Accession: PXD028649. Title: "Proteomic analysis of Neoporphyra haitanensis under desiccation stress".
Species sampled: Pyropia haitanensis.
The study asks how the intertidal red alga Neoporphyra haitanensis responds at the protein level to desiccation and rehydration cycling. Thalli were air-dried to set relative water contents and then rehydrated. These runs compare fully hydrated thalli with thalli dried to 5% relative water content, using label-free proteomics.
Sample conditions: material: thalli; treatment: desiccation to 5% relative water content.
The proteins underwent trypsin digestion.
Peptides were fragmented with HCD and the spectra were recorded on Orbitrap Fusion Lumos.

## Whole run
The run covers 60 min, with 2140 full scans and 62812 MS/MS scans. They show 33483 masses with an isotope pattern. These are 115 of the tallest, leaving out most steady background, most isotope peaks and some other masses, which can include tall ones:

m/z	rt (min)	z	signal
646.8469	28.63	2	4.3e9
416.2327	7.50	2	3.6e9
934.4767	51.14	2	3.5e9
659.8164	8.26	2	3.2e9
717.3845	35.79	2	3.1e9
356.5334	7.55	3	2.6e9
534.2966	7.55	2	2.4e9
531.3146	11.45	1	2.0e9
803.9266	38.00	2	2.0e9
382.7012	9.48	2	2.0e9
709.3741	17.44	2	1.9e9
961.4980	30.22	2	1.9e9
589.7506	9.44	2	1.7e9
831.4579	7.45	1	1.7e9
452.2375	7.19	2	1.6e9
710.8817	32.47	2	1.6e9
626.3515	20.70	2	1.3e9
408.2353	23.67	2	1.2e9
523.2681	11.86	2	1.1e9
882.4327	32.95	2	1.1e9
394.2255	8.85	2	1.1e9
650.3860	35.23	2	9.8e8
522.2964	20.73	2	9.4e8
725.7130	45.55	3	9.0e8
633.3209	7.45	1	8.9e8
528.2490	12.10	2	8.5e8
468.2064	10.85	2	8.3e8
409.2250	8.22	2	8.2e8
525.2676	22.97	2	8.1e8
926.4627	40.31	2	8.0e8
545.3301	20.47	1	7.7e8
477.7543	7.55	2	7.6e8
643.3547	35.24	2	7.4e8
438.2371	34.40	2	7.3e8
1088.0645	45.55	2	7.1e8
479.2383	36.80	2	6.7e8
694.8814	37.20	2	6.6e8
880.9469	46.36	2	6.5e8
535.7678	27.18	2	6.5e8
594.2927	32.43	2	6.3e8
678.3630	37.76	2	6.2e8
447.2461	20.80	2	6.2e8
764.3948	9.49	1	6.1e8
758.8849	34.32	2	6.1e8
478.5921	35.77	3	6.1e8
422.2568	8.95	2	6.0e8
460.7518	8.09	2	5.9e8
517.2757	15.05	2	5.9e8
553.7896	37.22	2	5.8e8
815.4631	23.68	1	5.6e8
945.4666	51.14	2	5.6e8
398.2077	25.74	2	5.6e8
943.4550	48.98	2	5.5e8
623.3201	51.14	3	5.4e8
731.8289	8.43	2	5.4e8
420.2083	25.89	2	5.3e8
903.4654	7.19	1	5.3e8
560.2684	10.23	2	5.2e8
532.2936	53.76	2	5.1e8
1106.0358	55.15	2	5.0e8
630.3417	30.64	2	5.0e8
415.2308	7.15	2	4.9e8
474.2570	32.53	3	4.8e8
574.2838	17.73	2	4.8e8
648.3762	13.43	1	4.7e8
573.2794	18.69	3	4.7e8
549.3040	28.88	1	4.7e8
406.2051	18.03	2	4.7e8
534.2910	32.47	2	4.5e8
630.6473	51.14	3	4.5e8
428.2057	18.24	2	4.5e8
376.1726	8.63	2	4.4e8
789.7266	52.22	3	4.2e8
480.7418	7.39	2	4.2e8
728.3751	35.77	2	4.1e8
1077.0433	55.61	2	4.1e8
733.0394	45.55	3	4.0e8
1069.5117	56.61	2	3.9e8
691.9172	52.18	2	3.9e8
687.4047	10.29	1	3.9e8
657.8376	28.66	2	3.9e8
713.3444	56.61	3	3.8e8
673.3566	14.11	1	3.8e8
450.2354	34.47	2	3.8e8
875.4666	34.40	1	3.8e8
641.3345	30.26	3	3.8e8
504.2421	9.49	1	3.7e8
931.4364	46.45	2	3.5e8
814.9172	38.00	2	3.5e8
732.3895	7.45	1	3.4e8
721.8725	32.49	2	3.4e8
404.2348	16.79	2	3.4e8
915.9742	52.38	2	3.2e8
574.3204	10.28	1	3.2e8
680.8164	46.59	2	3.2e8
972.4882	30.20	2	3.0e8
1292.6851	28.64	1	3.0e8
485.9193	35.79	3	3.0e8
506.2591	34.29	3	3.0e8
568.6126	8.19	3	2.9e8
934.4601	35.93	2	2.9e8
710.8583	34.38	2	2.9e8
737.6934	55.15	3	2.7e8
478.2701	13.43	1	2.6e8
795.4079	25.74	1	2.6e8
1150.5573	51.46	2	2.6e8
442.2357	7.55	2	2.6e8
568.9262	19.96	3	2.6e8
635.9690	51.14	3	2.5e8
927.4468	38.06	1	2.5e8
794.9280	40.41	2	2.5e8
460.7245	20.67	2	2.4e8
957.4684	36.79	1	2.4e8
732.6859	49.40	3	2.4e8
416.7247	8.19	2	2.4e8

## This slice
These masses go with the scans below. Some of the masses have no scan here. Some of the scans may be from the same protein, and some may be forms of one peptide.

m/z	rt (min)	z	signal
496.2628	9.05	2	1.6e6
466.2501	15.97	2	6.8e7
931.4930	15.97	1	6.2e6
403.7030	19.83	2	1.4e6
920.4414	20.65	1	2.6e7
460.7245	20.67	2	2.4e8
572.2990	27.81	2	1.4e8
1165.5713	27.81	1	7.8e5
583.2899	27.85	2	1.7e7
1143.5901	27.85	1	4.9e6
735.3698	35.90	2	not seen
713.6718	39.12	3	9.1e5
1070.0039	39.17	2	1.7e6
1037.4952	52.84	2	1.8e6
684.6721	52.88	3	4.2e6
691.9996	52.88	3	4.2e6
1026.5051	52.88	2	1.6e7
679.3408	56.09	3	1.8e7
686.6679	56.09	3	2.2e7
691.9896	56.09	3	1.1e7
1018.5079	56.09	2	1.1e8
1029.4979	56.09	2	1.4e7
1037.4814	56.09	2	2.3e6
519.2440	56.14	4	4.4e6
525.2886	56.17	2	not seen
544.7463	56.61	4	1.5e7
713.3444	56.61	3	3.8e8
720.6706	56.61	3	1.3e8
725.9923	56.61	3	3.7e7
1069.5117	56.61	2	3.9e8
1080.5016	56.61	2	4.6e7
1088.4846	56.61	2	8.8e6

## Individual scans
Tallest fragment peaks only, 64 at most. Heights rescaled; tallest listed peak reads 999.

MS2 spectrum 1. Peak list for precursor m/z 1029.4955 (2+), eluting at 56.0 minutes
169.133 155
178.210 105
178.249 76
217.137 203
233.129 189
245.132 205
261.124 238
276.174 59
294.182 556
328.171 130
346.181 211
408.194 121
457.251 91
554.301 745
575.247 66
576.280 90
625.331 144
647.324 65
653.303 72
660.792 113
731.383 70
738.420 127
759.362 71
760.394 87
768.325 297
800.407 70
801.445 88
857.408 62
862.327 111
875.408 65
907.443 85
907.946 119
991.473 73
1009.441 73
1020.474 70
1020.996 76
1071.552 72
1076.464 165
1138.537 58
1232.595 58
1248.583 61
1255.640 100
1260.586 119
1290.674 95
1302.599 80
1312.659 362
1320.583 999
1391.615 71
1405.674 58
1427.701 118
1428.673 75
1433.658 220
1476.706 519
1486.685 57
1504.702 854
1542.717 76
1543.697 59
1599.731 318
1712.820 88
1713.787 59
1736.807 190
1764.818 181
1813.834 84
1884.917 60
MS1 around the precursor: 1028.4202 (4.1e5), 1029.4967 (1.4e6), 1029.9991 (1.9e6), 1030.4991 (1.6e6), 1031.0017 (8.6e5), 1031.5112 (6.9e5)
Proposed peptide: LMTLGDDGPSPVDIAPYFK and a sodium ion in place of a proton (+21.982 Da), position not fixed by the fragments
Match probability: 90%
From: PrxR (A0A0A7U1B7, Pyropia haitanensis)
Fragment ions: 294.182 (y2 +FK); 457.251 (y3 +Y); 554.301 (y4 +P); 625.331 (y5 +A); 738.420 (y6 +I); 1290.674 (y12); 1542.717 (y14 +D(na)D); 1599.731 (y15 +G); 1712.820 (y16 +L); 907.443 (y17^2 +T); 245.132 (b2 +LM); 346.181 (b3 +T); 653.303 (b6 +LGD(na)); 768.325 (b7 +D); 1009.441 (b10 +GPS); 1320.583 (b13 +PVD); 1433.658 (b14 +I); 1504.702 (b15 +A); 1764.818 (b17 +PY); 328.171 (b3-H2O); 1486.685 (b15-H2O); 217.137 (a2); 1405.674 (a14); 1476.706 (a15); 1020.996 (precursor-NH3^2); 233.129 (PY-CO internal); 261.124 (PY internal); 408.194 (PYF internal); 907.946 (y17^2 M+1)

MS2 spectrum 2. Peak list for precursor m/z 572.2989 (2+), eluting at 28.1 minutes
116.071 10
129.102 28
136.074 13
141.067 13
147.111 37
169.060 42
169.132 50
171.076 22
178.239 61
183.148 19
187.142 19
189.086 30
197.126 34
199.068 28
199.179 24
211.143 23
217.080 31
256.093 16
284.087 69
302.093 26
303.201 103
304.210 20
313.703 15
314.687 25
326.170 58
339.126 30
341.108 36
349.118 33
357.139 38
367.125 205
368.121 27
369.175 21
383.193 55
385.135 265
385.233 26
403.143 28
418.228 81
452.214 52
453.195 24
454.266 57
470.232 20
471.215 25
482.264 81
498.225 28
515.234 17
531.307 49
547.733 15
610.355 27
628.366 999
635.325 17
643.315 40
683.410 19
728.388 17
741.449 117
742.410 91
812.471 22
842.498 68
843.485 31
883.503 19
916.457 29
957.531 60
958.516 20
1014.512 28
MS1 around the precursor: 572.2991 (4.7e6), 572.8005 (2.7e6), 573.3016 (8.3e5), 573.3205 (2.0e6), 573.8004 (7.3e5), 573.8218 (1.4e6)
Proposed peptide: EGDTLPIDGVK
Match probability: 99%
From: PrxR (A0A0A7U1B7, Pyropia haitanensis)
Fragment ions: 147.111 (y1 +K); 303.201 (y3 +GV); 418.228 (y4 +D); 531.307 (y5 +I); 628.366 (y6 +P); 314.687 (y6^2); 741.449 (y7 +L); 842.498 (y8 +T); 957.531 (y9 +D); 302.093 (b3 +EGD); 403.143 (b4 +T); 129.102 (y1-H2O); 610.355 (y6-H2O); 169.060 (b2-H2O); 284.087 (b3-H2O); 385.135 (b4-H2O); 498.225 (b5-H2O); 183.148 (LP-CO internal); 189.086 (DT-CO internal); 199.068 (DT-H2O internal); 211.143 (LP internal); 217.080 (DT internal); 326.170 (PID internal); 383.193 (PIDG internal)

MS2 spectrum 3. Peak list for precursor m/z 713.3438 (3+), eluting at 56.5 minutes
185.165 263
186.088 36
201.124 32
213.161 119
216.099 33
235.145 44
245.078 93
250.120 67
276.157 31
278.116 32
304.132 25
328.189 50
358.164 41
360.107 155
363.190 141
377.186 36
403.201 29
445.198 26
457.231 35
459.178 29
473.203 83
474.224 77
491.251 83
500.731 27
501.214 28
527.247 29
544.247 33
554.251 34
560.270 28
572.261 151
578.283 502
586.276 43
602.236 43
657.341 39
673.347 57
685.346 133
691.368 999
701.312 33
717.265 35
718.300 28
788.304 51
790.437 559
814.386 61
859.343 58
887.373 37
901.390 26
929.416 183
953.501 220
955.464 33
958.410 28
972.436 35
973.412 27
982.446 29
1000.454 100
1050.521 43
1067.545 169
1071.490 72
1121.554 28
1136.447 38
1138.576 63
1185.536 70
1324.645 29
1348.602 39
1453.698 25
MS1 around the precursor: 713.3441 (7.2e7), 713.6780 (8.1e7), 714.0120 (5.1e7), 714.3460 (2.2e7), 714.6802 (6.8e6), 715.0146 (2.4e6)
Proposed peptide: LVDEDIEDAANYVLSQSEK
Match probability: 99%
From: Cytochrome c6 (petJ, M9PRP8, Pyropia haitanensis)
Fragment ions: 276.157 (y2 +EK); 363.190 (y3 +S); 491.251 (y4 +Q); 578.283 (y5 +S); 691.368 (y6 +L); 790.437 (y7 +V); 953.501 (y8 +Y); 1067.545 (y9 +N); 1138.576 (y10 +A); 1324.645 (y12 +DA); 1453.698 (y13 +E); 213.161 (b2 +LV); 328.189 (b3 +D); 457.231 (b4 +E); 572.261 (b5 +D); 685.346 (b6 +I); 814.386 (b7 +E); 929.416 (b8 +D); 1000.454 (b9 +A); 1071.490 (b10 +A); 1185.536 (b11 +N); 1348.602 (b12 +Y); 474.224 (y4-NH3); 560.270 (y5-H2O); 1050.521 (y9-NH3); 1121.554 (y10-NH3); 554.251 (b5-H2O); 982.446 (b9-H2O); 185.165 (a2); 186.088 (AN internal); 201.124 (LS internal); 216.099 (SQ internal); 245.078 (DE internal); 250.120 (NY-CO internal); 278.116 (NY internal); 358.164 (EDI internal); 360.107 (DED internal); 377.186 (NYV internal); 459.178 (VDED internal)

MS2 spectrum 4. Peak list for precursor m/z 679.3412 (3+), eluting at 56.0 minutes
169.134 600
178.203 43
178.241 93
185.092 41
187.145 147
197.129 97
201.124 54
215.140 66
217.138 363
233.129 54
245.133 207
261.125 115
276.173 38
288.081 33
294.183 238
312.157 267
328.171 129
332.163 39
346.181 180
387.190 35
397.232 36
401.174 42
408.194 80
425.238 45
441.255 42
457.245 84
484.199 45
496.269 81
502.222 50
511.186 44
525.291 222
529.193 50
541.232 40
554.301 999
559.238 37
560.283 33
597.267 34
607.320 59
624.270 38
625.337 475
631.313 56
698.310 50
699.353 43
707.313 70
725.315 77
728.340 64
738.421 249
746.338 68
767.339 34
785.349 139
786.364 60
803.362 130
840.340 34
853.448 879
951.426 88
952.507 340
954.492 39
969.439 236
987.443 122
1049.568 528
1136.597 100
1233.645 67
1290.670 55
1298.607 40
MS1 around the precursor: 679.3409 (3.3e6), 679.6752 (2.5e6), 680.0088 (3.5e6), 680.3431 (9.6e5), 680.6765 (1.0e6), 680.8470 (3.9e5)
Relative to scan 1, the neutral mass is about 21.97 Da lighter. Recurring here: scan 1's b2, b3, y2, y3, y4, y5, y6 and y12. Moved by the same mass: scan 1's b7 to 746.338, b13 to 1298.607.
Proposed peptide: LMTLGDDGPSPVDIAPYFK
Match probability: 99%
From: PrxR (A0A0A7U1B7, Pyropia haitanensis)
Fragment ions: 294.183 (y2 +FK); 457.245 (y3 +Y); 554.301 (y4 +P); 625.337 (y5 +A); 738.421 (y6 +I); 853.448 (y7 +D); 952.507 (y8 +V); 1049.568 (y9 +P); 525.291 (y9^2); 1136.597 (y10 +S); 1233.645 (y11 +P); 1290.670 (y12 +G); 245.133 (b2 +LM); 346.181 (b3 +T); 631.313 (b6 +LGD); 746.338 (b7 +D); 803.362 (b8 +G); 987.443 (b10 +PS); 1298.607 (b13 +PVD); 276.173 (y2-H2O); 560.283 (y10-NH3^2); 328.171 (b3-H2O); 441.255 (b4-H2O); 728.340 (b7-H2O); 785.349 (b8-H2O); 969.439 (b10-H2O); 217.138 (a2); 169.134 (PV-CO internal); 185.092 (PS internal); 187.145 (TL-CO internal); 197.129 (PV internal); 215.140 (TL internal); 233.129 (PY-CO internal); 261.125 (PY internal); 288.081 (GDD internal); 312.157 (PVD internal); 332.163 (APY internal); 387.190 (TLGD internal); 408.194 (PYF internal); 425.238 (PVDI internal)

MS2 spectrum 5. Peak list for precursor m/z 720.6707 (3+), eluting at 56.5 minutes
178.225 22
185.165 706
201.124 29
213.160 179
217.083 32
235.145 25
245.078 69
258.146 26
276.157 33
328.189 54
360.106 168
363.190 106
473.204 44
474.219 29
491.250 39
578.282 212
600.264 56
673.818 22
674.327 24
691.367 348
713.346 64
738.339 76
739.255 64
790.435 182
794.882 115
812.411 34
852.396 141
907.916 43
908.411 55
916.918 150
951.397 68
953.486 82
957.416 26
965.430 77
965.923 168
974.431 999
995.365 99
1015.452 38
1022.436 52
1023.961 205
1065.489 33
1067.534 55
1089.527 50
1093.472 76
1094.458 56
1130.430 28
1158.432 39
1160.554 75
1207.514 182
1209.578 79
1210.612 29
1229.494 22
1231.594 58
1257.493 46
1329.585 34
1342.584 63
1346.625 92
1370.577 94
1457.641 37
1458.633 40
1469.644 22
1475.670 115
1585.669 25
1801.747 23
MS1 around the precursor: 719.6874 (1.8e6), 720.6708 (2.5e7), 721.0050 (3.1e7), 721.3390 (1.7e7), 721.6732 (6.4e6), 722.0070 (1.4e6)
Against scan 3, the neutral mass is about 21.98 Da heavier. The peaks in common include that scan's b3, y2, y3, y4, y5, y6, y7 and y9. Shifted by that mass: that scan's b8 to 951.397, b9 to 1022.436, b10 to 1093.472, b11 to 1207.514, b12 to 1370.577.
Proposed peptide: LVDEDIEDAANYVLSQSEK, carrying a sodium ion in place of a proton (+21.982 Da) at an undetermined site
Match probability: 90%
From: Cytochrome c6 (petJ, M9PRP8, Pyropia haitanensis)
Fragment ions: 276.157 (y2 +EK); 363.190 (y3 +S); 491.250 (y4 +Q); 578.282 (y5 +S); 691.367 (y6 +L); 790.435 (y7 +V); 1067.534 (y9 +NY); 1346.625 (y12 +D(na)AA); 673.818 (y12^2); 1475.670 (y13 +E); 738.339 (y13^2); 794.882 (y14^2 +I); 852.396 (y15^2 +D); 916.918 (y16^2 +E); 974.431 (y17^2 +D); 1023.961 (y18^2 +V); 213.160 (b2 +LV); 328.189 (b3 +D); 951.397 (b8); 1022.436 (b9 +A); 1093.472 (b10 +A); 1207.514 (b11 +N); 1370.577 (b12 +Y); 1469.644 (b13 +V); 258.146 (y2-H2O); 474.219 (y4-NH3); 1458.633 (y13-NH3); 907.916 (y16-H2O^2); 908.411 (y16-NH3^2); 965.430 (y17-H2O^2); 965.923 (y17-NH3^2); 1015.452 (y18-NH3^2); 185.165 (a2); 1342.584 (a12); 201.124 (LS internal); 217.083 (SE internal); 245.078 (DE internal); 360.106 (DED internal)

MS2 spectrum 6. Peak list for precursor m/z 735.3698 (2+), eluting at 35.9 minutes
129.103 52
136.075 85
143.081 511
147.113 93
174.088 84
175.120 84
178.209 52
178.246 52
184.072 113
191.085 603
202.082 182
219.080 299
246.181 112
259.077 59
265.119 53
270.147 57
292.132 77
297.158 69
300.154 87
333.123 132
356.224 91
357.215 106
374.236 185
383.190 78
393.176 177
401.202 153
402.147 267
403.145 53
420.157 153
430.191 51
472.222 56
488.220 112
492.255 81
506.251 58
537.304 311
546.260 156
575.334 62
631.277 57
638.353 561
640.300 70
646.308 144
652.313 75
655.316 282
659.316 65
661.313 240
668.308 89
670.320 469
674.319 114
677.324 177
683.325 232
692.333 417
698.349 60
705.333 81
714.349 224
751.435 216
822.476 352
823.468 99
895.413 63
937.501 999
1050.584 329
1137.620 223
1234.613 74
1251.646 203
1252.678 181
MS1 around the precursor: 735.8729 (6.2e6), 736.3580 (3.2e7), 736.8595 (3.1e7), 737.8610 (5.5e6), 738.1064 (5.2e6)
Proposed peptide: SMNSIDAITYQVK
Match probability: 99%
From: Cytochrome c6 (petJ, M9PRP8, Pyropia haitanensis)
Fragment ions: 147.113 (y1 +K); 246.181 (y2 +V); 374.236 (y3 +Q); 537.304 (y4 +Y); 638.353 (y5 +T); 751.435 (y6 +I); 822.476 (y7 +A); 937.501 (y8 +D); 1050.584 (y9 +I); 1137.620 (y10 +S); 1251.646 (y11 +N); 219.080 (b2 +SM); 333.123 (b3 +N); 420.157 (b4 +S); 129.103 (y1-H2O); 357.215 (y3-NH3); 402.147 (b4-H2O); 191.085 (a2); 174.088 (NS-CO internal); 184.072 (NS-H2O internal); 202.082 (NS internal); 265.119 (TY internal); 300.154 (IDA internal); 393.176 (TYQ internal); 401.202 (DAIT internal); 430.191 (NSID internal); 136.075 (immonium Y)

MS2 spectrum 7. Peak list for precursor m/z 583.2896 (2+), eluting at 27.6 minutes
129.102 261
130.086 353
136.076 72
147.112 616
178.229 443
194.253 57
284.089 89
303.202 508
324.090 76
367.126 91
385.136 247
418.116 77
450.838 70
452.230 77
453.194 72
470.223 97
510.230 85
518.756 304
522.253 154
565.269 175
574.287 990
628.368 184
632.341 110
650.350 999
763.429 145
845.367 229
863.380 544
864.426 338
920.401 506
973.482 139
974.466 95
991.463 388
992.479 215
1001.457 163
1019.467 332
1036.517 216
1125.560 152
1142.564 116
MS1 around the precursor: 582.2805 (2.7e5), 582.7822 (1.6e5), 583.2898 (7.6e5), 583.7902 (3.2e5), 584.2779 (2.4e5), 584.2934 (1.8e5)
Relative to scan 2, the neutral mass is about 21.98 Da heavier. The peaks in common include that scan's y1 and y3. Moved by the same mass: that scan's y6 to 650.350, y7 to 763.429.
Proposed peptide: EGDTLPIDGVK plus a sodium ion in place of a proton (+21.982 Da), site not determined
Match probability: 90%
From: PrxR (A0A0A7U1B7, Pyropia haitanensis)
Fragment ions: 147.112 (y1 +K); 303.202 (y3 +GV); 650.350 (y6 +PID(na)); 763.429 (y7 +L); 1036.517 (y10 +GDT); 863.380 (b8); 920.401 (b9 +G); 1019.467 (b10 +V); 129.102 (y1-H2O); 130.086 (y1-NH3); 632.341 (y6-H2O); 284.089 (b3-H2O); 385.136 (b4-H2O); 845.367 (b8-H2O); 1001.457 (b10-H2O); 574.287 (precursor-H2O^2)

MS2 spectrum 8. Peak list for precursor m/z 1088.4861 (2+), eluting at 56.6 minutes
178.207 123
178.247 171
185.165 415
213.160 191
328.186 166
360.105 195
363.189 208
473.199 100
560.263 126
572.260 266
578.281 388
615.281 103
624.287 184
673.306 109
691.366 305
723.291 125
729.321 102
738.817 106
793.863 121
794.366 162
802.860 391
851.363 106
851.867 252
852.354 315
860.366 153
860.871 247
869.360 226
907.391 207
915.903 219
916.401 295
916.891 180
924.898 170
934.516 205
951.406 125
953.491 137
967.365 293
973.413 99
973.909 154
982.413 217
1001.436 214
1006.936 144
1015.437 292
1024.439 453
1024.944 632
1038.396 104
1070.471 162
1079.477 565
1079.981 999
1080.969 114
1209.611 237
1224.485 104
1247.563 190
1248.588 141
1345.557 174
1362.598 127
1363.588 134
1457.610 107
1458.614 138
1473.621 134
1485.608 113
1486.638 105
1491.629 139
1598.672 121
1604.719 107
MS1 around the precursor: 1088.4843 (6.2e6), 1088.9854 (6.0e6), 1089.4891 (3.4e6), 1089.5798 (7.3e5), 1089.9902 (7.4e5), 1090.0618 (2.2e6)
Relative to scan 3, this peptide measures about 37.95 Da heavier. Recurring here: scan 3's b2, b3, b5, y3, y5, y6 and y8. Shifted by that mass: scan 3's b8 to 967.365, b9 to 1038.396, y12 to 1362.598, y13 to 1491.629.
Proposed peptide: LVDEDIEDAANYVLSQSEK plus a calcium ion in place of two protons (+37.947 Da), site not determined
Match probability: 90%
From: Cytochrome c6 (petJ, M9PRP8, Pyropia haitanensis)
Fragment ions: 363.189 (y3 +SEK); 578.281 (y5 +SQ); 691.366 (y6 +L); 953.491 (y8 +YV); 1209.611 (y11 +AAN); 1362.598 (y12 +D(ca)); 1491.629 (y13 +E); 1604.719 (y14 +I); 802.860 (y14^2); 860.366 (y15^2 +D); 924.898 (y16^2 +E); 982.413 (y17^2 +D); 213.160 (b2 +LV); 328.186 (b3 +D); 572.260 (b5 +ED); 967.365 (b8 +IED(ca)); 1038.396 (b9 +A); 1485.608 (b13); 1598.672 (b14 +L); 560.263 (y5-H2O); 1345.557 (y12-NH3); 1473.621 (y13-H2O); 793.863 (y14-H2O^2); 851.363 (y15-H2O^2); 851.867 (y15-NH3^2); 915.903 (y16-H2O^2); 973.413 (y17-H2O^2); 973.909 (y17-NH3^2); 185.165 (a2); 1457.610 (a13); 1079.477 (precursor-H2O^2); 1079.981 (precursor-NH3^2); 360.105 (DED internal); 794.366 (y14-H2O^2 M+1); 860.871 (y15^2 M+1); 916.401 (y16-H2O^2 M+1); 1458.614 (a13 M+1)

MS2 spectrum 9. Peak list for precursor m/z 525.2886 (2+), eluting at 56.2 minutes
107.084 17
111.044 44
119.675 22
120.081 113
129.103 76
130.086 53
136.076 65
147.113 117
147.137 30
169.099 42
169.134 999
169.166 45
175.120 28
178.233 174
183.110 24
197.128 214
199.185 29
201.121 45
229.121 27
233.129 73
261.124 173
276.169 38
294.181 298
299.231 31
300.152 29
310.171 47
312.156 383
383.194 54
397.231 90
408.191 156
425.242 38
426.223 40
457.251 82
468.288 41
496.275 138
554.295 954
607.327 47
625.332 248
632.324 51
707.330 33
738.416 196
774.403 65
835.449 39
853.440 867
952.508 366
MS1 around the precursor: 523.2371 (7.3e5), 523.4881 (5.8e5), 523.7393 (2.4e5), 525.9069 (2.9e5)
Compared with scan 4, the neutral mass is about 986.44 Da lighter. Recurring here: scan 4's y2, y3, y4, y5, y6, y7 and y8.
Proposed peptide: PVDIAPYFK
Match probability: 99%
From: PrxR (A0A0A7U1B7, Pyropia haitanensis)
Fragment ions: 147.113 (y1 +K); 294.181 (y2 +F); 457.251 (y3 +Y); 554.295 (y4 +P); 625.332 (y5 +A); 738.416 (y6 +I); 853.440 (y7 +D); 952.508 (y8 +V); 197.128 (b2 +PV); 312.156 (b3 +D); 425.242 (b4 +I); 496.275 (b5 +A); 129.103 (y1-H2O); 130.086 (y1-NH3); 276.169 (y2-H2O); 169.134 (a2); 233.129 (PY-CO internal); 261.124 (PY internal); 300.152 (DIA internal); 408.191 (PYF internal); 120.081 (immonium F); 136.076 (immonium Y)

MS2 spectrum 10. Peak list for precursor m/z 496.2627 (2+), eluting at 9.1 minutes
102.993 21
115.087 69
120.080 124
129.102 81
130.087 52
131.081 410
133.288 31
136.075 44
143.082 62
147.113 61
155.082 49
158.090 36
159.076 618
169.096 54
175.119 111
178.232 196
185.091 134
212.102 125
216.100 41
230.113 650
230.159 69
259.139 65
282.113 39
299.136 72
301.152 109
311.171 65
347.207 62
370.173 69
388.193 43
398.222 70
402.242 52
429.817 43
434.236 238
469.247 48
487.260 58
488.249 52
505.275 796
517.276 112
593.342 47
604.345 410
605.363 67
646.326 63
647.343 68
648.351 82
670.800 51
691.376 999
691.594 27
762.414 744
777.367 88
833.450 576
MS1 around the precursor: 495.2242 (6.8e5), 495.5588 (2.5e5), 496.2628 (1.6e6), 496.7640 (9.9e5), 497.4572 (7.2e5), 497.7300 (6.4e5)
Proposed peptide: SAAASVASATR
Match probability: 99%
From: Uncharacterized protein (I4F81_005322, A0ACC3BXU6, Pyropia yezoensis)
Fragment ions: 175.119 (y1 +R); 347.207 (y3 +AT); 434.236 (y4 +S); 505.275 (y5 +A); 604.345 (y6 +V); 691.376 (y7 +S); 762.414 (y8 +A); 833.450 (y9 +A); 159.076 (b2 +SA); 230.113 (b3 +A); 301.152 (b4 +A); 158.090 (y1-NH3); 259.139 (y2-NH3); 488.249 (y5-NH3); 212.102 (b3-H2O); 370.173 (b5-H2O); 469.247 (b6-H2O); 131.081 (a2); 115.087 (AA-CO internal); 143.082 (AA internal)

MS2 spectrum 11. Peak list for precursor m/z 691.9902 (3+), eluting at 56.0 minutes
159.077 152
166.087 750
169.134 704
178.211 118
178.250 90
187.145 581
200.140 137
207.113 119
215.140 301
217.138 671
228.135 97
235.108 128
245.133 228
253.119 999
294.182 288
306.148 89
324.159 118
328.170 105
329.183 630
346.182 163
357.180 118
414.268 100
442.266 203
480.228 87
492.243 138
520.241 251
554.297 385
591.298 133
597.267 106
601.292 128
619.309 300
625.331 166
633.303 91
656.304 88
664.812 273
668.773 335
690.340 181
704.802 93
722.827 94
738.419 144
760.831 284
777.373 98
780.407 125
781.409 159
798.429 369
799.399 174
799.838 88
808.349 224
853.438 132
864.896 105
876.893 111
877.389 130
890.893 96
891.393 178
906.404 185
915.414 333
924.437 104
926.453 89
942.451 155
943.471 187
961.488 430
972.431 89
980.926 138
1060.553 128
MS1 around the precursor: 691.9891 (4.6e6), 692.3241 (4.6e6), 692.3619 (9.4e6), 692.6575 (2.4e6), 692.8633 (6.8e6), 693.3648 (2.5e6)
Compared with scan 4, the neutral mass is about 37.95 Da heavier. The peaks in common include that scan's b2, b3, y2, y4, y5 and y6. Shifted by that mass: that scan's y7 to 891.393.
Proposed peptide: LMTLGDDGPSPVDIAPYFK plus a calcium ion in place of two protons (+37.947 Da), site not determined
Match probability: 90%
From: PrxR (A0A0A7U1B7, Pyropia haitanensis)
Fragment ions: 294.182 (y2 +FK); 554.297 (y4 +PY); 625.331 (y5 +A); 738.419 (y6 +I); 891.393 (y7 +D(ca)); 664.812 (y12^2); 808.349 (y15^2 +GDD); 864.896 (y16^2 +L); 915.414 (y17^2 +T); 980.926 (y18^2 +M); 245.133 (b2 +LM); 346.182 (b3 +T); 656.304 (y12-NH3^2); 799.838 (y15-NH3^2); 906.404 (y17-H2O^2); 328.170 (b3-H2O); 217.138 (a2)

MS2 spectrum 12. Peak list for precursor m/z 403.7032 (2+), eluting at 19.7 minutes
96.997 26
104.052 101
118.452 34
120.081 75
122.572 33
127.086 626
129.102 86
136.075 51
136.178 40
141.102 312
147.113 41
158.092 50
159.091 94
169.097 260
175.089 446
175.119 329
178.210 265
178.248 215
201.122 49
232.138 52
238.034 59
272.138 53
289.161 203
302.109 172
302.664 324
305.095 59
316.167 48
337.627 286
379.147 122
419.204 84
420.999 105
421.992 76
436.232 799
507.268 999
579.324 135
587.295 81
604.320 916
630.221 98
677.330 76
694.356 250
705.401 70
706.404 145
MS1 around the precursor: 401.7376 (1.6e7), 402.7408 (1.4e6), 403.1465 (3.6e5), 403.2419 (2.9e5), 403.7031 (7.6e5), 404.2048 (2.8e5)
Proposed peptide: AMPAFGGR
Match probability: 99%
From: Cytochrome c6 (petJ, M9PRP8, Pyropia haitanensis)
Fragment ions: 175.119 (y1 +R); 232.138 (y2 +G); 289.161 (y3 +G); 436.232 (y4 +F); 507.268 (y5 +A); 604.320 (y6 +P); 302.664 (y6^2); 158.092 (y1-NH3); 419.204 (y4-NH3); 587.295 (y6-NH3); 175.089 (a2); 141.102 (PA-CO internal); 169.097 (PA internal); 316.167 (PAF internal); 104.052 (immonium M); 120.081 (immonium F)

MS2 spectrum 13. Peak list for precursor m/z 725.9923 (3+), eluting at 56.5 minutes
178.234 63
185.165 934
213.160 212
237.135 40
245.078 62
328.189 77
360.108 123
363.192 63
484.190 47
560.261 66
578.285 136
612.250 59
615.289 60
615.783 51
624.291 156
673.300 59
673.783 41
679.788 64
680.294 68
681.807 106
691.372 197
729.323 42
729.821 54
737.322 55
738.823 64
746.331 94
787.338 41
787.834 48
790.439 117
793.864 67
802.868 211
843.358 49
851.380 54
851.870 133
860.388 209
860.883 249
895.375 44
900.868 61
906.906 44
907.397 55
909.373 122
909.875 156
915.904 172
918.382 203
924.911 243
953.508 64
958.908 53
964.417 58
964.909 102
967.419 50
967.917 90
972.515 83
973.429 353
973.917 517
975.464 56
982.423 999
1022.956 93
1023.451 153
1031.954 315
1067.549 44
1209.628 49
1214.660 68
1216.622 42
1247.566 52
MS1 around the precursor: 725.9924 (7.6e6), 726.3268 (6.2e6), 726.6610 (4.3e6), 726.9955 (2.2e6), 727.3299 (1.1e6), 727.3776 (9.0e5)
Same neutral mass as scan 8, in a different charge state and at about the same time. Recurring here: scan 8's y3, y5, y6, y8, y11, y14^2, y16^2 and y17^2.
Proposed peptide: LVDEDIEDAANYVLSQSEK + a calcium ion in place of two protons (+37.947 Da) (site open)
Match probability: 90%
From: Cytochrome c6 (petJ, M9PRP8, Pyropia haitanensis)
Fragment ions: 363.192 (y3 +SEK); 578.285 (y5 +SQ); 691.372 (y6 +L); 790.439 (y7 +V); 953.508 (y8 +Y); 1067.549 (y9 +N); 1209.628 (y11 +AA); 681.807 (y12^2 +D(ca)); 746.331 (y13^2 +E); 802.868 (y14^2 +I); 860.388 (y15^2 +D); 924.911 (y16^2 +E); 982.423 (y17^2 +D); 1031.954 (y18^2 +V); 213.160 (b2 +LV); 328.189 (b3 +D); 673.300 (y12-NH3^2); 737.322 (y13-H2O^2); 793.864 (y14-H2O^2); 851.380 (y15-H2O^2); 851.870 (y15-NH3^2); 915.904 (y16-H2O^2); 973.429 (y17-H2O^2); 973.917 (y17-NH3^2); 1022.956 (y18-H2O^2); 1023.451 (y18-NH3^2); 185.165 (a2); 245.078 (DE internal); 360.108 (DED internal); 860.883 (y15^2 M+1)

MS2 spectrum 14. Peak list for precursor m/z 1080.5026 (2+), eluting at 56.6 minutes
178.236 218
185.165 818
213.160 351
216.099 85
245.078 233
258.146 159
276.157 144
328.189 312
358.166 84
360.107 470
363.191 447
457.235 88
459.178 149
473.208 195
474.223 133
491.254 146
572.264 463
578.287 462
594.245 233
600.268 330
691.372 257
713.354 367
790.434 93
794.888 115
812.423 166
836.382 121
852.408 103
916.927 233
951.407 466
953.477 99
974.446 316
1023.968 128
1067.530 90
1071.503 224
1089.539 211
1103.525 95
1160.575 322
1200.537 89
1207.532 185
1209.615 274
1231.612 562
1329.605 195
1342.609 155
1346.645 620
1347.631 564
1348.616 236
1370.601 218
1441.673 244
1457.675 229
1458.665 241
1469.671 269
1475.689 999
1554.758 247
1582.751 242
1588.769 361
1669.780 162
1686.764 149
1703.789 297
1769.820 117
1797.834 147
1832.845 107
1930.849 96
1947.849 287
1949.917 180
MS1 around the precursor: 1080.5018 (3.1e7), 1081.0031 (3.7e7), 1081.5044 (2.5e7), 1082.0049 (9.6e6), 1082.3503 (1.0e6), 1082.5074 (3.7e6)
Same neutral mass as scan 5, at another charge and at about the same time. The peaks in common include scan 5's y9, y12, y13, y14^2, y15^2, y16^2, y17^2 and y18^2.
Proposed peptide: LVDEDIEDAANYVLSQSEK with a sodium ion in place of a proton (+21.982 Da); the site is not settled
Match probability: 90%
From: Cytochrome c6 (petJ, M9PRP8, Pyropia haitanensis)
Fragment ions: 276.157 (y2 +EK); 363.191 (y3 +S); 491.254 (y4 +Q); 578.287 (y5 +S); 691.372 (y6 +L); 790.434 (y7 +V); 1067.530 (y9 +NY); 1209.615 (y11 +AA); 1346.645 (y12 +D(na)); 1475.689 (y13 +E); 1588.769 (y14 +I); 794.888 (y14^2); 1703.789 (y15 +D); 852.408 (y15^2); 1832.845 (y16 +E); 916.927 (y16^2); 1947.849 (y17 +D); 974.446 (y17^2); 1023.968 (y18^2 +V); 213.160 (b2 +LV); 328.189 (b3 +D); 457.235 (b4 +E); 572.264 (b5 +D); 951.407 (b8 +IED(na)); 1207.532 (b11 +AAN); 1370.601 (b12 +Y); 1469.671 (b13 +V); 1582.751 (b14 +L); 1669.780 (b15 +S); 1797.834 (b16 +Q); 258.146 (y2-H2O); 474.223 (y4-NH3); 1329.605 (y12-NH3); 1457.675 (y13-H2O); 1458.665 (y13-NH3); 1686.764 (y15-NH3); 1930.849 (y17-NH3); 185.165 (a2); 1441.673 (a13); 1554.758 (a14); 1071.503 (precursor-H2O^2); 216.099 (SQ internal); 245.078 (DE internal); 358.166 (EDI internal); 360.107 (DED internal); 459.178 (VDED internal)

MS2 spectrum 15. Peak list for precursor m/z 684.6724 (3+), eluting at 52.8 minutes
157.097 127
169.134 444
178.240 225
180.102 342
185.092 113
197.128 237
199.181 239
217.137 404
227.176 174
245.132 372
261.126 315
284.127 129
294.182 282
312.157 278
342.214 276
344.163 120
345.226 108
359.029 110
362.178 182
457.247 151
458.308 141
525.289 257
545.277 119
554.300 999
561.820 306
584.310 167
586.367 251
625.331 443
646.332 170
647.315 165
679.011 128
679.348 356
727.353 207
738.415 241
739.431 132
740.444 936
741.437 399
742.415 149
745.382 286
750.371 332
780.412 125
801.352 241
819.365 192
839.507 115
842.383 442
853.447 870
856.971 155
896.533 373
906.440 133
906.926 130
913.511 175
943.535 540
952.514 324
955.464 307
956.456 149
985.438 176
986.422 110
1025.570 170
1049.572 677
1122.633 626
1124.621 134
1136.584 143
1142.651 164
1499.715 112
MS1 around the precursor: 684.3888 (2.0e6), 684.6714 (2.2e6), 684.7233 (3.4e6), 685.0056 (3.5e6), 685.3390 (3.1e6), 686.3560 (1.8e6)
Relative to scan 4, this peptide measures about 15.99 Da heavier. Recurring here: scan 4's y4, y5, y6, y7, y8, y9, y9^2 and y10. Shifted by that mass: that scan's b2 to 261.126, b3 to 362.178, b6 to 647.315, b8 to 819.365.
Proposed peptide: LM(ox)TLGDDGPSPVDIAPYFK
Match probability: 99%
From: PrxR (A0A0A7U1B7, Pyropia haitanensis)
Fragment ions: 294.182 (y2 +FK); 457.247 (y3 +Y); 554.300 (y4 +P); 625.331 (y5 +A); 738.415 (y6 +I); 853.447 (y7 +D); 952.514 (y8 +V); 1049.572 (y9 +P); 525.289 (y9^2); 1136.584 (y10 +S); 261.126 (b2 +LM(ox)); 362.178 (b3 +T); 647.315 (b6 +LGD); 819.365 (b8 +DG); 197.128 (b2-CH4SO); 344.163 (b3-H2O); 801.352 (b8-H2O); 985.438 (b10-H2O); 312.157 (PVD internal)
Likely interfering peptide: GAATTTVITLPEGVGPGAIIGR (3+, m/z 684.39): 345.226 (y3); 458.308 (y4); 586.367 (y6); 740.444 (y8); 839.507 (y9); 896.533 (y10); 1122.633 (y12)

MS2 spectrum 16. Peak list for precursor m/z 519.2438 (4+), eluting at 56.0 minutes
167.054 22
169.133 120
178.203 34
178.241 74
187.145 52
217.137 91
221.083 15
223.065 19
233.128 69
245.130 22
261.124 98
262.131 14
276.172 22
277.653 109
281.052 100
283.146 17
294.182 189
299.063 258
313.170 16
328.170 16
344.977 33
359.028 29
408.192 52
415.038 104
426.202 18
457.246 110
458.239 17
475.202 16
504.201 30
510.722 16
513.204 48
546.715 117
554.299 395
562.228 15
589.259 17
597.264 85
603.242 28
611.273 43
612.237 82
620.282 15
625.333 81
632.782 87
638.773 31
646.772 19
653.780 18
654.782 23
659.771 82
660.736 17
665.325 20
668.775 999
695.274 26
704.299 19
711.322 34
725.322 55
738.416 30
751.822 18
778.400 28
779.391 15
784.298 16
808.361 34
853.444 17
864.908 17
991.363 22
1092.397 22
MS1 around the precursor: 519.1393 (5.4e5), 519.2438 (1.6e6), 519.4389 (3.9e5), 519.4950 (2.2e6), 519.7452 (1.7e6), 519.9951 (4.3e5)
The same neutral mass as scan 11, in a different charge state and at about the same time. A modification may sit on another residue here, which would move the fragments between the two sites. The peaks in common include scan 11's b2, y2, y4, y5, y6, y15^2 and y16^2.
Proposed peptide: LMTLGDDGPSPVDIAPYFK + a calcium ion in place of two protons (+37.947 Da) (site open)
Match probability: 90%
From: PrxR (A0A0A7U1B7, Pyropia haitanensis)
Fragment ions: 294.182 (y2 +FK); 457.246 (y3 +Y); 554.299 (y4 +P); 277.653 (y4^2); 625.333 (y5 +A); 313.170 (y5^2); 738.416 (y6 +I); 853.444 (y7 +D); 808.361 (y15^2); 864.908 (y16^2 +L); 245.130 (b2 +LM); 784.298 (b7); 276.172 (y2-H2O); 328.170 (b3-H2O); 217.137 (a2); 408.192 (PYF internal)

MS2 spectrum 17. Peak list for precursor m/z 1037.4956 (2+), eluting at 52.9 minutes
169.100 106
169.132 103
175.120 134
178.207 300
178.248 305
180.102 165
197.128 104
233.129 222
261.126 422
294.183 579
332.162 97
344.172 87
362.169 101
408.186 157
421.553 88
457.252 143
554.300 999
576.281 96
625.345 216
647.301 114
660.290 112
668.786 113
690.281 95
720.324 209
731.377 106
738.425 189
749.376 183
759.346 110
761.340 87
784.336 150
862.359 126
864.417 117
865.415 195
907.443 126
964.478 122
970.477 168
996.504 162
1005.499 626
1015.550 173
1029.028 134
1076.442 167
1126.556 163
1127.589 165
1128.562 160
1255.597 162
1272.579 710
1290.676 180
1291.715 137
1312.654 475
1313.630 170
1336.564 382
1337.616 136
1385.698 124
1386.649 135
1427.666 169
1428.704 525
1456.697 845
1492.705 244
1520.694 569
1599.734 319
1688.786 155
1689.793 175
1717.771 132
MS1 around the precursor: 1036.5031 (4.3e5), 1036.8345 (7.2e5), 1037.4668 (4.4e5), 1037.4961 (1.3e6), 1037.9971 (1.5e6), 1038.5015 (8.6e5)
Against scan 1, the neutral mass is about 16.00 Da heavier. The peaks in common include scan 1's y2, y3, y4, y5, y6, y15 and y17^2. Shifted by that mass: scan 1's b2 to 261.126, b13 to 1336.564, b15 to 1520.694.
Proposed peptide: LM(ox)TLGDDGPSPVDIAPYFK and a sodium ion in place of a proton (+21.982 Da), position not fixed by the fragments
Match probability: 90%
From: PrxR (A0A0A7U1B7, Pyropia haitanensis)
Fragment ions: 294.183 (y2 +FK); 457.252 (y3 +Y); 554.300 (y4 +P); 625.345 (y5 +A); 738.425 (y6 +I); 1312.654 (y12); 1427.666 (y13 +D); 1599.734 (y15 +GD); 907.443 (y17^2 +TL); 261.126 (b2 +LM(ox)); 362.169 (b3 +T); 647.301 (b6 +LGD); 1336.564 (b13); 1520.694 (b15 +IA); 197.128 (b2-CH4SO); 1272.579 (b13-CH4SO); 1456.697 (b15-CH4SO); 233.129 (a2); 1492.705 (a15); 1005.499 (precursor-CH4SO^2); 332.162 (APY internal)

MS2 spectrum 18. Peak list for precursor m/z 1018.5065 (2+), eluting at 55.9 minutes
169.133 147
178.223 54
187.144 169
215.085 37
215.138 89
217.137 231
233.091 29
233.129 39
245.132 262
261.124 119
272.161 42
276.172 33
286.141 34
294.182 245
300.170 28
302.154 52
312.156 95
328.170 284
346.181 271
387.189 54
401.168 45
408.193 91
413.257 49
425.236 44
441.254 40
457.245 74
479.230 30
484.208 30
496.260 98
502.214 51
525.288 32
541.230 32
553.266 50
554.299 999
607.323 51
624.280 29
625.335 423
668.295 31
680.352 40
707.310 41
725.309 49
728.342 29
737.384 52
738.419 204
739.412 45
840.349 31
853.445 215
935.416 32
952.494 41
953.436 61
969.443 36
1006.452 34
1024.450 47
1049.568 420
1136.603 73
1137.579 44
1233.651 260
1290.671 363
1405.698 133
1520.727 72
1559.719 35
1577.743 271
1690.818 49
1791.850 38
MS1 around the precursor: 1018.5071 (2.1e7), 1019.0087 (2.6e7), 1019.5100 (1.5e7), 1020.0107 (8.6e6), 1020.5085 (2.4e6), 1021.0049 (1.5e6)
The same neutral mass as scan 4, at another charge and at about the same time. Recurring here: scan 4's y5, y6, y7, y9, y9^2, y10, y11 and y12.
Proposed peptide: LMTLGDDGPSPVDIAPYFK
Match probability: 99%
From: PrxR (A0A0A7U1B7, Pyropia haitanensis)
Fragment ions: 294.182 (y2 +FK); 457.245 (y3 +Y); 554.299 (y4 +P); 625.335 (y5 +A); 738.419 (y6 +I); 853.445 (y7 +D); 1049.568 (y9 +PV); 525.288 (y9^2); 1136.603 (y10 +S); 1233.651 (y11 +P); 1290.671 (y12 +G); 1405.698 (y13 +D); 1520.727 (y14 +D); 1577.743 (y15 +G); 1690.818 (y16 +L); 245.132 (b2 +LM); 346.181 (b3 +T); 276.172 (y2-H2O); 328.170 (b3-H2O); 441.254 (b4-H2O); 969.443 (b10-H2O); 217.137 (a2); 187.144 (TL-CO internal); 215.138 (TL internal); 233.129 (PY-CO internal); 261.124 (PY internal); 272.161 (TLG internal); 286.141 (LGD internal); 312.156 (PVD internal); 387.189 (TLGD internal); 401.168 (LGDD internal); 408.193 (PYF internal); 479.230 (APYF internal)

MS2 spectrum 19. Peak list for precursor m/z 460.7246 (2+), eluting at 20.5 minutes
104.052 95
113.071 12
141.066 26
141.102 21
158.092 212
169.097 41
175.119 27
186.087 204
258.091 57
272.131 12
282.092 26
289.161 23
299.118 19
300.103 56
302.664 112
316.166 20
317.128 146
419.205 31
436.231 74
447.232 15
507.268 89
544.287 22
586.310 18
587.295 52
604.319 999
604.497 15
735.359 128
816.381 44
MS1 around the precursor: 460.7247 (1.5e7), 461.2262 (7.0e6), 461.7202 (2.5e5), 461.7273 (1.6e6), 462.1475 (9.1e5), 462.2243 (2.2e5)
Compared with scan 12, this peptide measures about 114.04 Da heavier. The peaks in common include scan 12's y1, y3, y4, y5, y6 and y6^2.
Proposed peptide: NAMPAFGGR
Match probability: 99%
From: Cytochrome c6 (petJ, M9PRP8, Pyropia haitanensis)
Fragment ions: 175.119 (y1 +R); 289.161 (y3 +GG); 436.231 (y4 +F); 507.268 (y5 +A); 604.319 (y6 +P); 302.664 (y6^2); 735.359 (y7 +M); 186.087 (b2 +NA); 317.128 (b3 +M); 419.205 (y4-NH3); 587.295 (y6-NH3); 299.118 (b3-H2O); 300.103 (b3-NH3); 158.092 (a2); 141.102 (PA-CO internal); 169.097 (PA internal); 316.166 (PAF internal); 104.052 (immonium M)

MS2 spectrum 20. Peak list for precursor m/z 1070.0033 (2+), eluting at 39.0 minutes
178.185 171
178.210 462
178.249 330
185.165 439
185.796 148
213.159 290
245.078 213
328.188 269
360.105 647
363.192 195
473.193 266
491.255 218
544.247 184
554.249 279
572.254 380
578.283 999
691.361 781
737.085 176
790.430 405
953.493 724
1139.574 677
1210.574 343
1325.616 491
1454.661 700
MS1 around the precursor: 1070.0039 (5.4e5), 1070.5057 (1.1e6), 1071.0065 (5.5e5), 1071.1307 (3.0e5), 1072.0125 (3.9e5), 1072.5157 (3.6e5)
Compared with scan 3, this peptide measures about 0.98 Da heavier. Shared peaks include that scan's b3, b5, y3, y4, y5, y6, y7 and y8. Shifted by that mass: that scan's y10 to 1139.574, y12 to 1325.616, y13 to 1454.661.
Proposed peptide: LVDEDIEDAAN(deam)YVLSQSEK
Match probability: 95%
From: Cytochrome c6 (petJ, M9PRP8, Pyropia haitanensis)
Fragment ions: 363.192 (y3 +SEK); 491.255 (y4 +Q); 578.283 (y5 +S); 691.361 (y6 +L); 790.430 (y7 +V); 953.493 (y8 +Y); 1139.574 (y10 +AN(deam)); 1210.574 (y11 +A); 1325.616 (y12 +D); 1454.661 (y13 +E); 213.159 (b2 +LV); 328.188 (b3 +D); 572.254 (b5 +ED); 554.249 (b5-H2O); 185.165 (a2); 245.078 (DE internal); 360.105 (DED internal)

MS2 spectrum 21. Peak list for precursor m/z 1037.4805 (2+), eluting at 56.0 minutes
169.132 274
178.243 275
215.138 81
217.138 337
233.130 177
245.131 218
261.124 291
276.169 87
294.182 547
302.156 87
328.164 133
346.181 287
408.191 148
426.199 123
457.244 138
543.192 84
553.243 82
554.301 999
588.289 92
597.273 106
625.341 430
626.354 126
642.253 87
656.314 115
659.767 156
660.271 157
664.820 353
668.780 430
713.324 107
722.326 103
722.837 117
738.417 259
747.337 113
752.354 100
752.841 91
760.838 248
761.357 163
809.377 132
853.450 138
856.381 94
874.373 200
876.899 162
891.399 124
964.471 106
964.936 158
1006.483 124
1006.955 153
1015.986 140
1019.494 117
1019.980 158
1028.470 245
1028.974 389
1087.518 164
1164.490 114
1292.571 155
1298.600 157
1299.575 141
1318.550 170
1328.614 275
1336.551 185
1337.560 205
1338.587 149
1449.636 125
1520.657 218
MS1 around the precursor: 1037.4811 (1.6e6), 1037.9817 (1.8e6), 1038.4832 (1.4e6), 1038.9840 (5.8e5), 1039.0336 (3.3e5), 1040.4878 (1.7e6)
Same neutral mass as scan 16, at another charge and at about the same time. A modification may sit on another residue here, which would move the fragments between the two sites. Shared peaks include that scan's b2, y2, y3, y4, y5 and y6.
Proposed peptide: LMTLGDDGPSPVDIAPYFK with a calcium ion in place of two protons (+37.947 Da) (unlocalised)
Match probability: 90%
From: PrxR (A0A0A7U1B7, Pyropia haitanensis)
Fragment ions: 294.182 (y2 +FK); 457.244 (y3 +Y); 554.301 (y4 +P); 625.341 (y5 +A); 738.417 (y6 +I); 891.399 (y7 +D(ca)); 1087.518 (y9 +PV); 1328.614 (y12 +GPS); 664.820 (y12^2); 722.326 (y13^2 +D); 245.131 (b2 +LM); 346.181 (b3 +T); 1336.551 (b13); 1449.636 (b14 +I); 1520.657 (b15 +A); 874.373 (y7-NH3); 713.324 (y13-H2O^2); 856.381 (y16-NH3^2); 328.164 (b3-H2O); 1318.550 (b13-H2O); 217.138 (a2); 1028.470 (precursor-H2O^2); 1028.974 (precursor-NH3^2); 215.138 (TL internal); 233.130 (PY-CO internal); 261.124 (PY internal); 408.191 (PYF internal); 1337.560 (b13 M+1)

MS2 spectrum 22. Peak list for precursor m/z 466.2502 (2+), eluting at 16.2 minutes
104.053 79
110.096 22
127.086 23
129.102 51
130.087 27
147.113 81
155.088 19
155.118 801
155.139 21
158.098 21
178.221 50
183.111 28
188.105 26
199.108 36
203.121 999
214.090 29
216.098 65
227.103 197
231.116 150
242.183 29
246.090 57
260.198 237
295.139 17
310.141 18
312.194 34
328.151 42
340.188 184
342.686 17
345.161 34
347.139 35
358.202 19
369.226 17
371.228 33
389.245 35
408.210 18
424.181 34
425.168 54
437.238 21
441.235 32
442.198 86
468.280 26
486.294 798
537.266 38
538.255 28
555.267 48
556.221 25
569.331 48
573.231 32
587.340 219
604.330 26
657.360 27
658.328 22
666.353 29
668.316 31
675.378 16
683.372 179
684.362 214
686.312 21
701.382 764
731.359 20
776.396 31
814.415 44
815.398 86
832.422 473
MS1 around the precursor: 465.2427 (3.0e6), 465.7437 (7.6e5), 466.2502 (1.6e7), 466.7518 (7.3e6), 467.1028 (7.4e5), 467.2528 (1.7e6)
Proposed peptide: VMNTPEIK
Match probability: 99%
From: PrxR (A0A0A7U1B7, Pyropia haitanensis)
Fragment ions: 147.113 (y1 +K); 260.198 (y2 +I); 389.245 (y3 +E); 486.294 (y4 +P); 587.340 (y5 +T); 701.382 (y6 +N); 832.422 (y7 +M); 231.116 (b2 +VM); 345.161 (b3 +N); 129.102 (y1-H2O); 130.087 (y1-NH3); 371.228 (y3-H2O); 468.280 (y4-H2O); 569.331 (y5-H2O); 683.372 (y6-H2O); 684.362 (y6-NH3); 342.686 (y6-NH3^2); 814.415 (y7-H2O); 815.398 (y7-NH3); 203.121 (a2); 188.105 (NT-CO internal); 199.108 (TP internal); 216.098 (NT internal); 227.103 (PE internal); 246.090 (MN internal); 310.141 (TPE-H2O internal); 328.151 (TPE internal); 340.188 (PEI internal); 347.139 (MNT internal); 441.235 (TPEI internal); 104.053 (immonium M)

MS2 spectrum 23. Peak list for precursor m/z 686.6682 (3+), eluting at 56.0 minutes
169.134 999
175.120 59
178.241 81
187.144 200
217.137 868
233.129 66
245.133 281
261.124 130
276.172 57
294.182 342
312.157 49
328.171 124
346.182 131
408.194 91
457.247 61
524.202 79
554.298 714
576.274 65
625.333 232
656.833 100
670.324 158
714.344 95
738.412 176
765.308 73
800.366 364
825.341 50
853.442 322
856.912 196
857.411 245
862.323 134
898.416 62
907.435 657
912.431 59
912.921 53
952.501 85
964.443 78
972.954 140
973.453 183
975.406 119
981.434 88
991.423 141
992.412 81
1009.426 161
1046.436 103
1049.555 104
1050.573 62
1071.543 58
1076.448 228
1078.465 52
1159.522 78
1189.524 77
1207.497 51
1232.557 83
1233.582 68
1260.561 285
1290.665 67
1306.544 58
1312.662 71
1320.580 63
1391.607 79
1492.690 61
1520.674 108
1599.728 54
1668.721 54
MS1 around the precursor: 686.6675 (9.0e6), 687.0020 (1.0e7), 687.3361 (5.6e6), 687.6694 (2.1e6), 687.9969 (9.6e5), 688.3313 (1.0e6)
The same neutral mass as scan 1, in a different charge state and at about the same time. A modification may sit on another residue here, which would move the fragments between the two sites. Shared peaks include scan 1's y2, y3, y4, y5, y6, y12, y15 and y17^2.
Proposed peptide: LMTLGDDGPSPVDIAPYFK and a sodium ion in place of a proton (+21.982 Da), position not fixed by the fragments
Match probability: 90%
From: PrxR (A0A0A7U1B7, Pyropia haitanensis)
Fragment ions: 294.182 (y2 +FK); 457.247 (y3 +Y); 554.298 (y4 +P); 625.333 (y5 +A); 738.412 (y6 +I); 853.442 (y7 +D); 952.501 (y8 +V); 1049.555 (y9 +P); 1290.665 (y12 +GPS); 714.344 (y13^2 +D(na)); 1599.728 (y15 +GD); 800.366 (y15^2); 856.912 (y16^2 +L); 907.435 (y17^2 +T); 972.954 (y18^2 +M); 245.133 (b2 +LM); 346.182 (b3 +T); 825.341 (b8); 1009.426 (b10 +PS); 1320.580 (b13 +PVD); 276.172 (y2-H2O); 898.416 (y17-H2O^2); 964.443 (y18-NH3^2); 328.171 (b3-H2O); 991.423 (b10-H2O); 217.137 (a2); 981.434 (a10); 233.129 (PY-CO internal); 261.124 (PY internal); 312.157 (PVD internal); 408.194 (PYF internal); 857.411 (y16^2 M+1); 973.453 (y18^2 M+1)

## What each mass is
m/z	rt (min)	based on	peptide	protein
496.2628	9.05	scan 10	SAAASVASATR	Uncharacterized protein (A0ACC3BXU6)
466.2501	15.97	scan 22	VMNTPEIK	PrxR (A0A0A7U1B7)
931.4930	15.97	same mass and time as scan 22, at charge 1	VMNTPEIK	PrxR (A0A0A7U1B7)
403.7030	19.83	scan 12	AMPAFGGR	petJ
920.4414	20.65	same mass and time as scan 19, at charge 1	NAMPAFGGR	petJ
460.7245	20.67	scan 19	NAMPAFGGR	petJ
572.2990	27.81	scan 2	EGDTLPIDGVK	PrxR (A0A0A7U1B7)
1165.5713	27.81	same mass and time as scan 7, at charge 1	EGDTLPIDGVK with a sodium ion in place of a proton (+21.982 Da) (unlocalised)	PrxR (A0A0A7U1B7)
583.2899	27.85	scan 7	EGDTLPIDGVK plus a sodium ion in place of a proton (+21.982 Da), site not determined	PrxR (A0A0A7U1B7)
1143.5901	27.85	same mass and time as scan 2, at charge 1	EGDTLPIDGVK	PrxR (A0A0A7U1B7)
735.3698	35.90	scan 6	SMNSIDAITYQVK	petJ
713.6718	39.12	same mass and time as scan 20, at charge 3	LVDEDIEDAAN(deam)YVLSQSEK	petJ
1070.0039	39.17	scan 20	LVDEDIEDAAN(deam)YVLSQSEK	petJ
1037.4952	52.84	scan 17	LM(ox)TLGDDGPSPVDIAPYFK + a sodium ion in place of a proton (+21.982 Da) (site open)	PrxR (A0A0A7U1B7)
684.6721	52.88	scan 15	LM(ox)TLGDDGPSPVDIAPYFK	PrxR (A0A0A7U1B7)
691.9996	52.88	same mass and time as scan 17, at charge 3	LM(ox)TLGDDGPSPVDIAPYFK and a sodium ion in place of a proton (+21.982 Da), position not fixed by the fragments	PrxR (A0A0A7U1B7)
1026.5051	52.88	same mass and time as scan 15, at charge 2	LM(ox)TLGDDGPSPVDIAPYFK	PrxR (A0A0A7U1B7)
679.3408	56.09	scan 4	LMTLGDDGPSPVDIAPYFK	PrxR (A0A0A7U1B7)
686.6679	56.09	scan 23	LMTLGDDGPSPVDIAPYFK with a sodium ion in place of a proton (+21.982 Da) (unlocalised)	PrxR (A0A0A7U1B7)
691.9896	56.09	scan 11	LMTLGDDGPSPVDIAPYFK with a calcium ion in place of two protons (+37.947 Da) (unlocalised)	PrxR (A0A0A7U1B7)
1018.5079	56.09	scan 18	LMTLGDDGPSPVDIAPYFK	PrxR (A0A0A7U1B7)
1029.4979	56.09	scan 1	LMTLGDDGPSPVDIAPYFK with a sodium ion in place of a proton (+21.982 Da); the site is not settled	PrxR (A0A0A7U1B7)
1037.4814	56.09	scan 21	LMTLGDDGPSPVDIAPYFK, carrying a calcium ion in place of two protons (+37.947 Da) at an undetermined site	PrxR (A0A0A7U1B7)
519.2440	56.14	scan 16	LMTLGDDGPSPVDIAPYFK, carrying a calcium ion in place of two protons (+37.947 Da) at an undetermined site	PrxR (A0A0A7U1B7)
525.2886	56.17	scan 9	PVDIAPYFK	PrxR (A0A0A7U1B7)
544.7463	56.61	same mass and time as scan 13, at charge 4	LVDEDIEDAANYVLSQSEK + a calcium ion in place of two protons (+37.947 Da) (site open)	petJ
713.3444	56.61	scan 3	LVDEDIEDAANYVLSQSEK	petJ
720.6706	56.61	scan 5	LVDEDIEDAANYVLSQSEK with a sodium ion in place of a proton (+21.982 Da); the site is not settled	petJ
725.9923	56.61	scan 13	LVDEDIEDAANYVLSQSEK plus a calcium ion in place of two protons (+37.947 Da), site not determined	petJ
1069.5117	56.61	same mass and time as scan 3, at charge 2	LVDEDIEDAANYVLSQSEK	petJ
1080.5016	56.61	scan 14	LVDEDIEDAANYVLSQSEK with a sodium ion in place of a proton (+21.982 Da) (unlocalised)	petJ
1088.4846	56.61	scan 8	LVDEDIEDAANYVLSQSEK and a calcium ion in place of two protons (+37.947 Da), position not fixed by the fragments	petJ

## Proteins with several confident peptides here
- Scans 1, 2, 4, 7, 9, 11, 15, 16, 17, 18, 21, 22 and 23: 4 peptides of PrxR (A0A0A7U1B7, Pyropia haitanensis). These scans cover residues 5-34 and 92-99 of its 162 residues.
- Scans 3, 5, 6, 8, 12, 13, 14, 19 and 20: 4 peptides of Cytochrome c6 (petJ, M9PRP8, Pyropia haitanensis). These scans cover residues 65-77 and 81-108 of its 110 residues.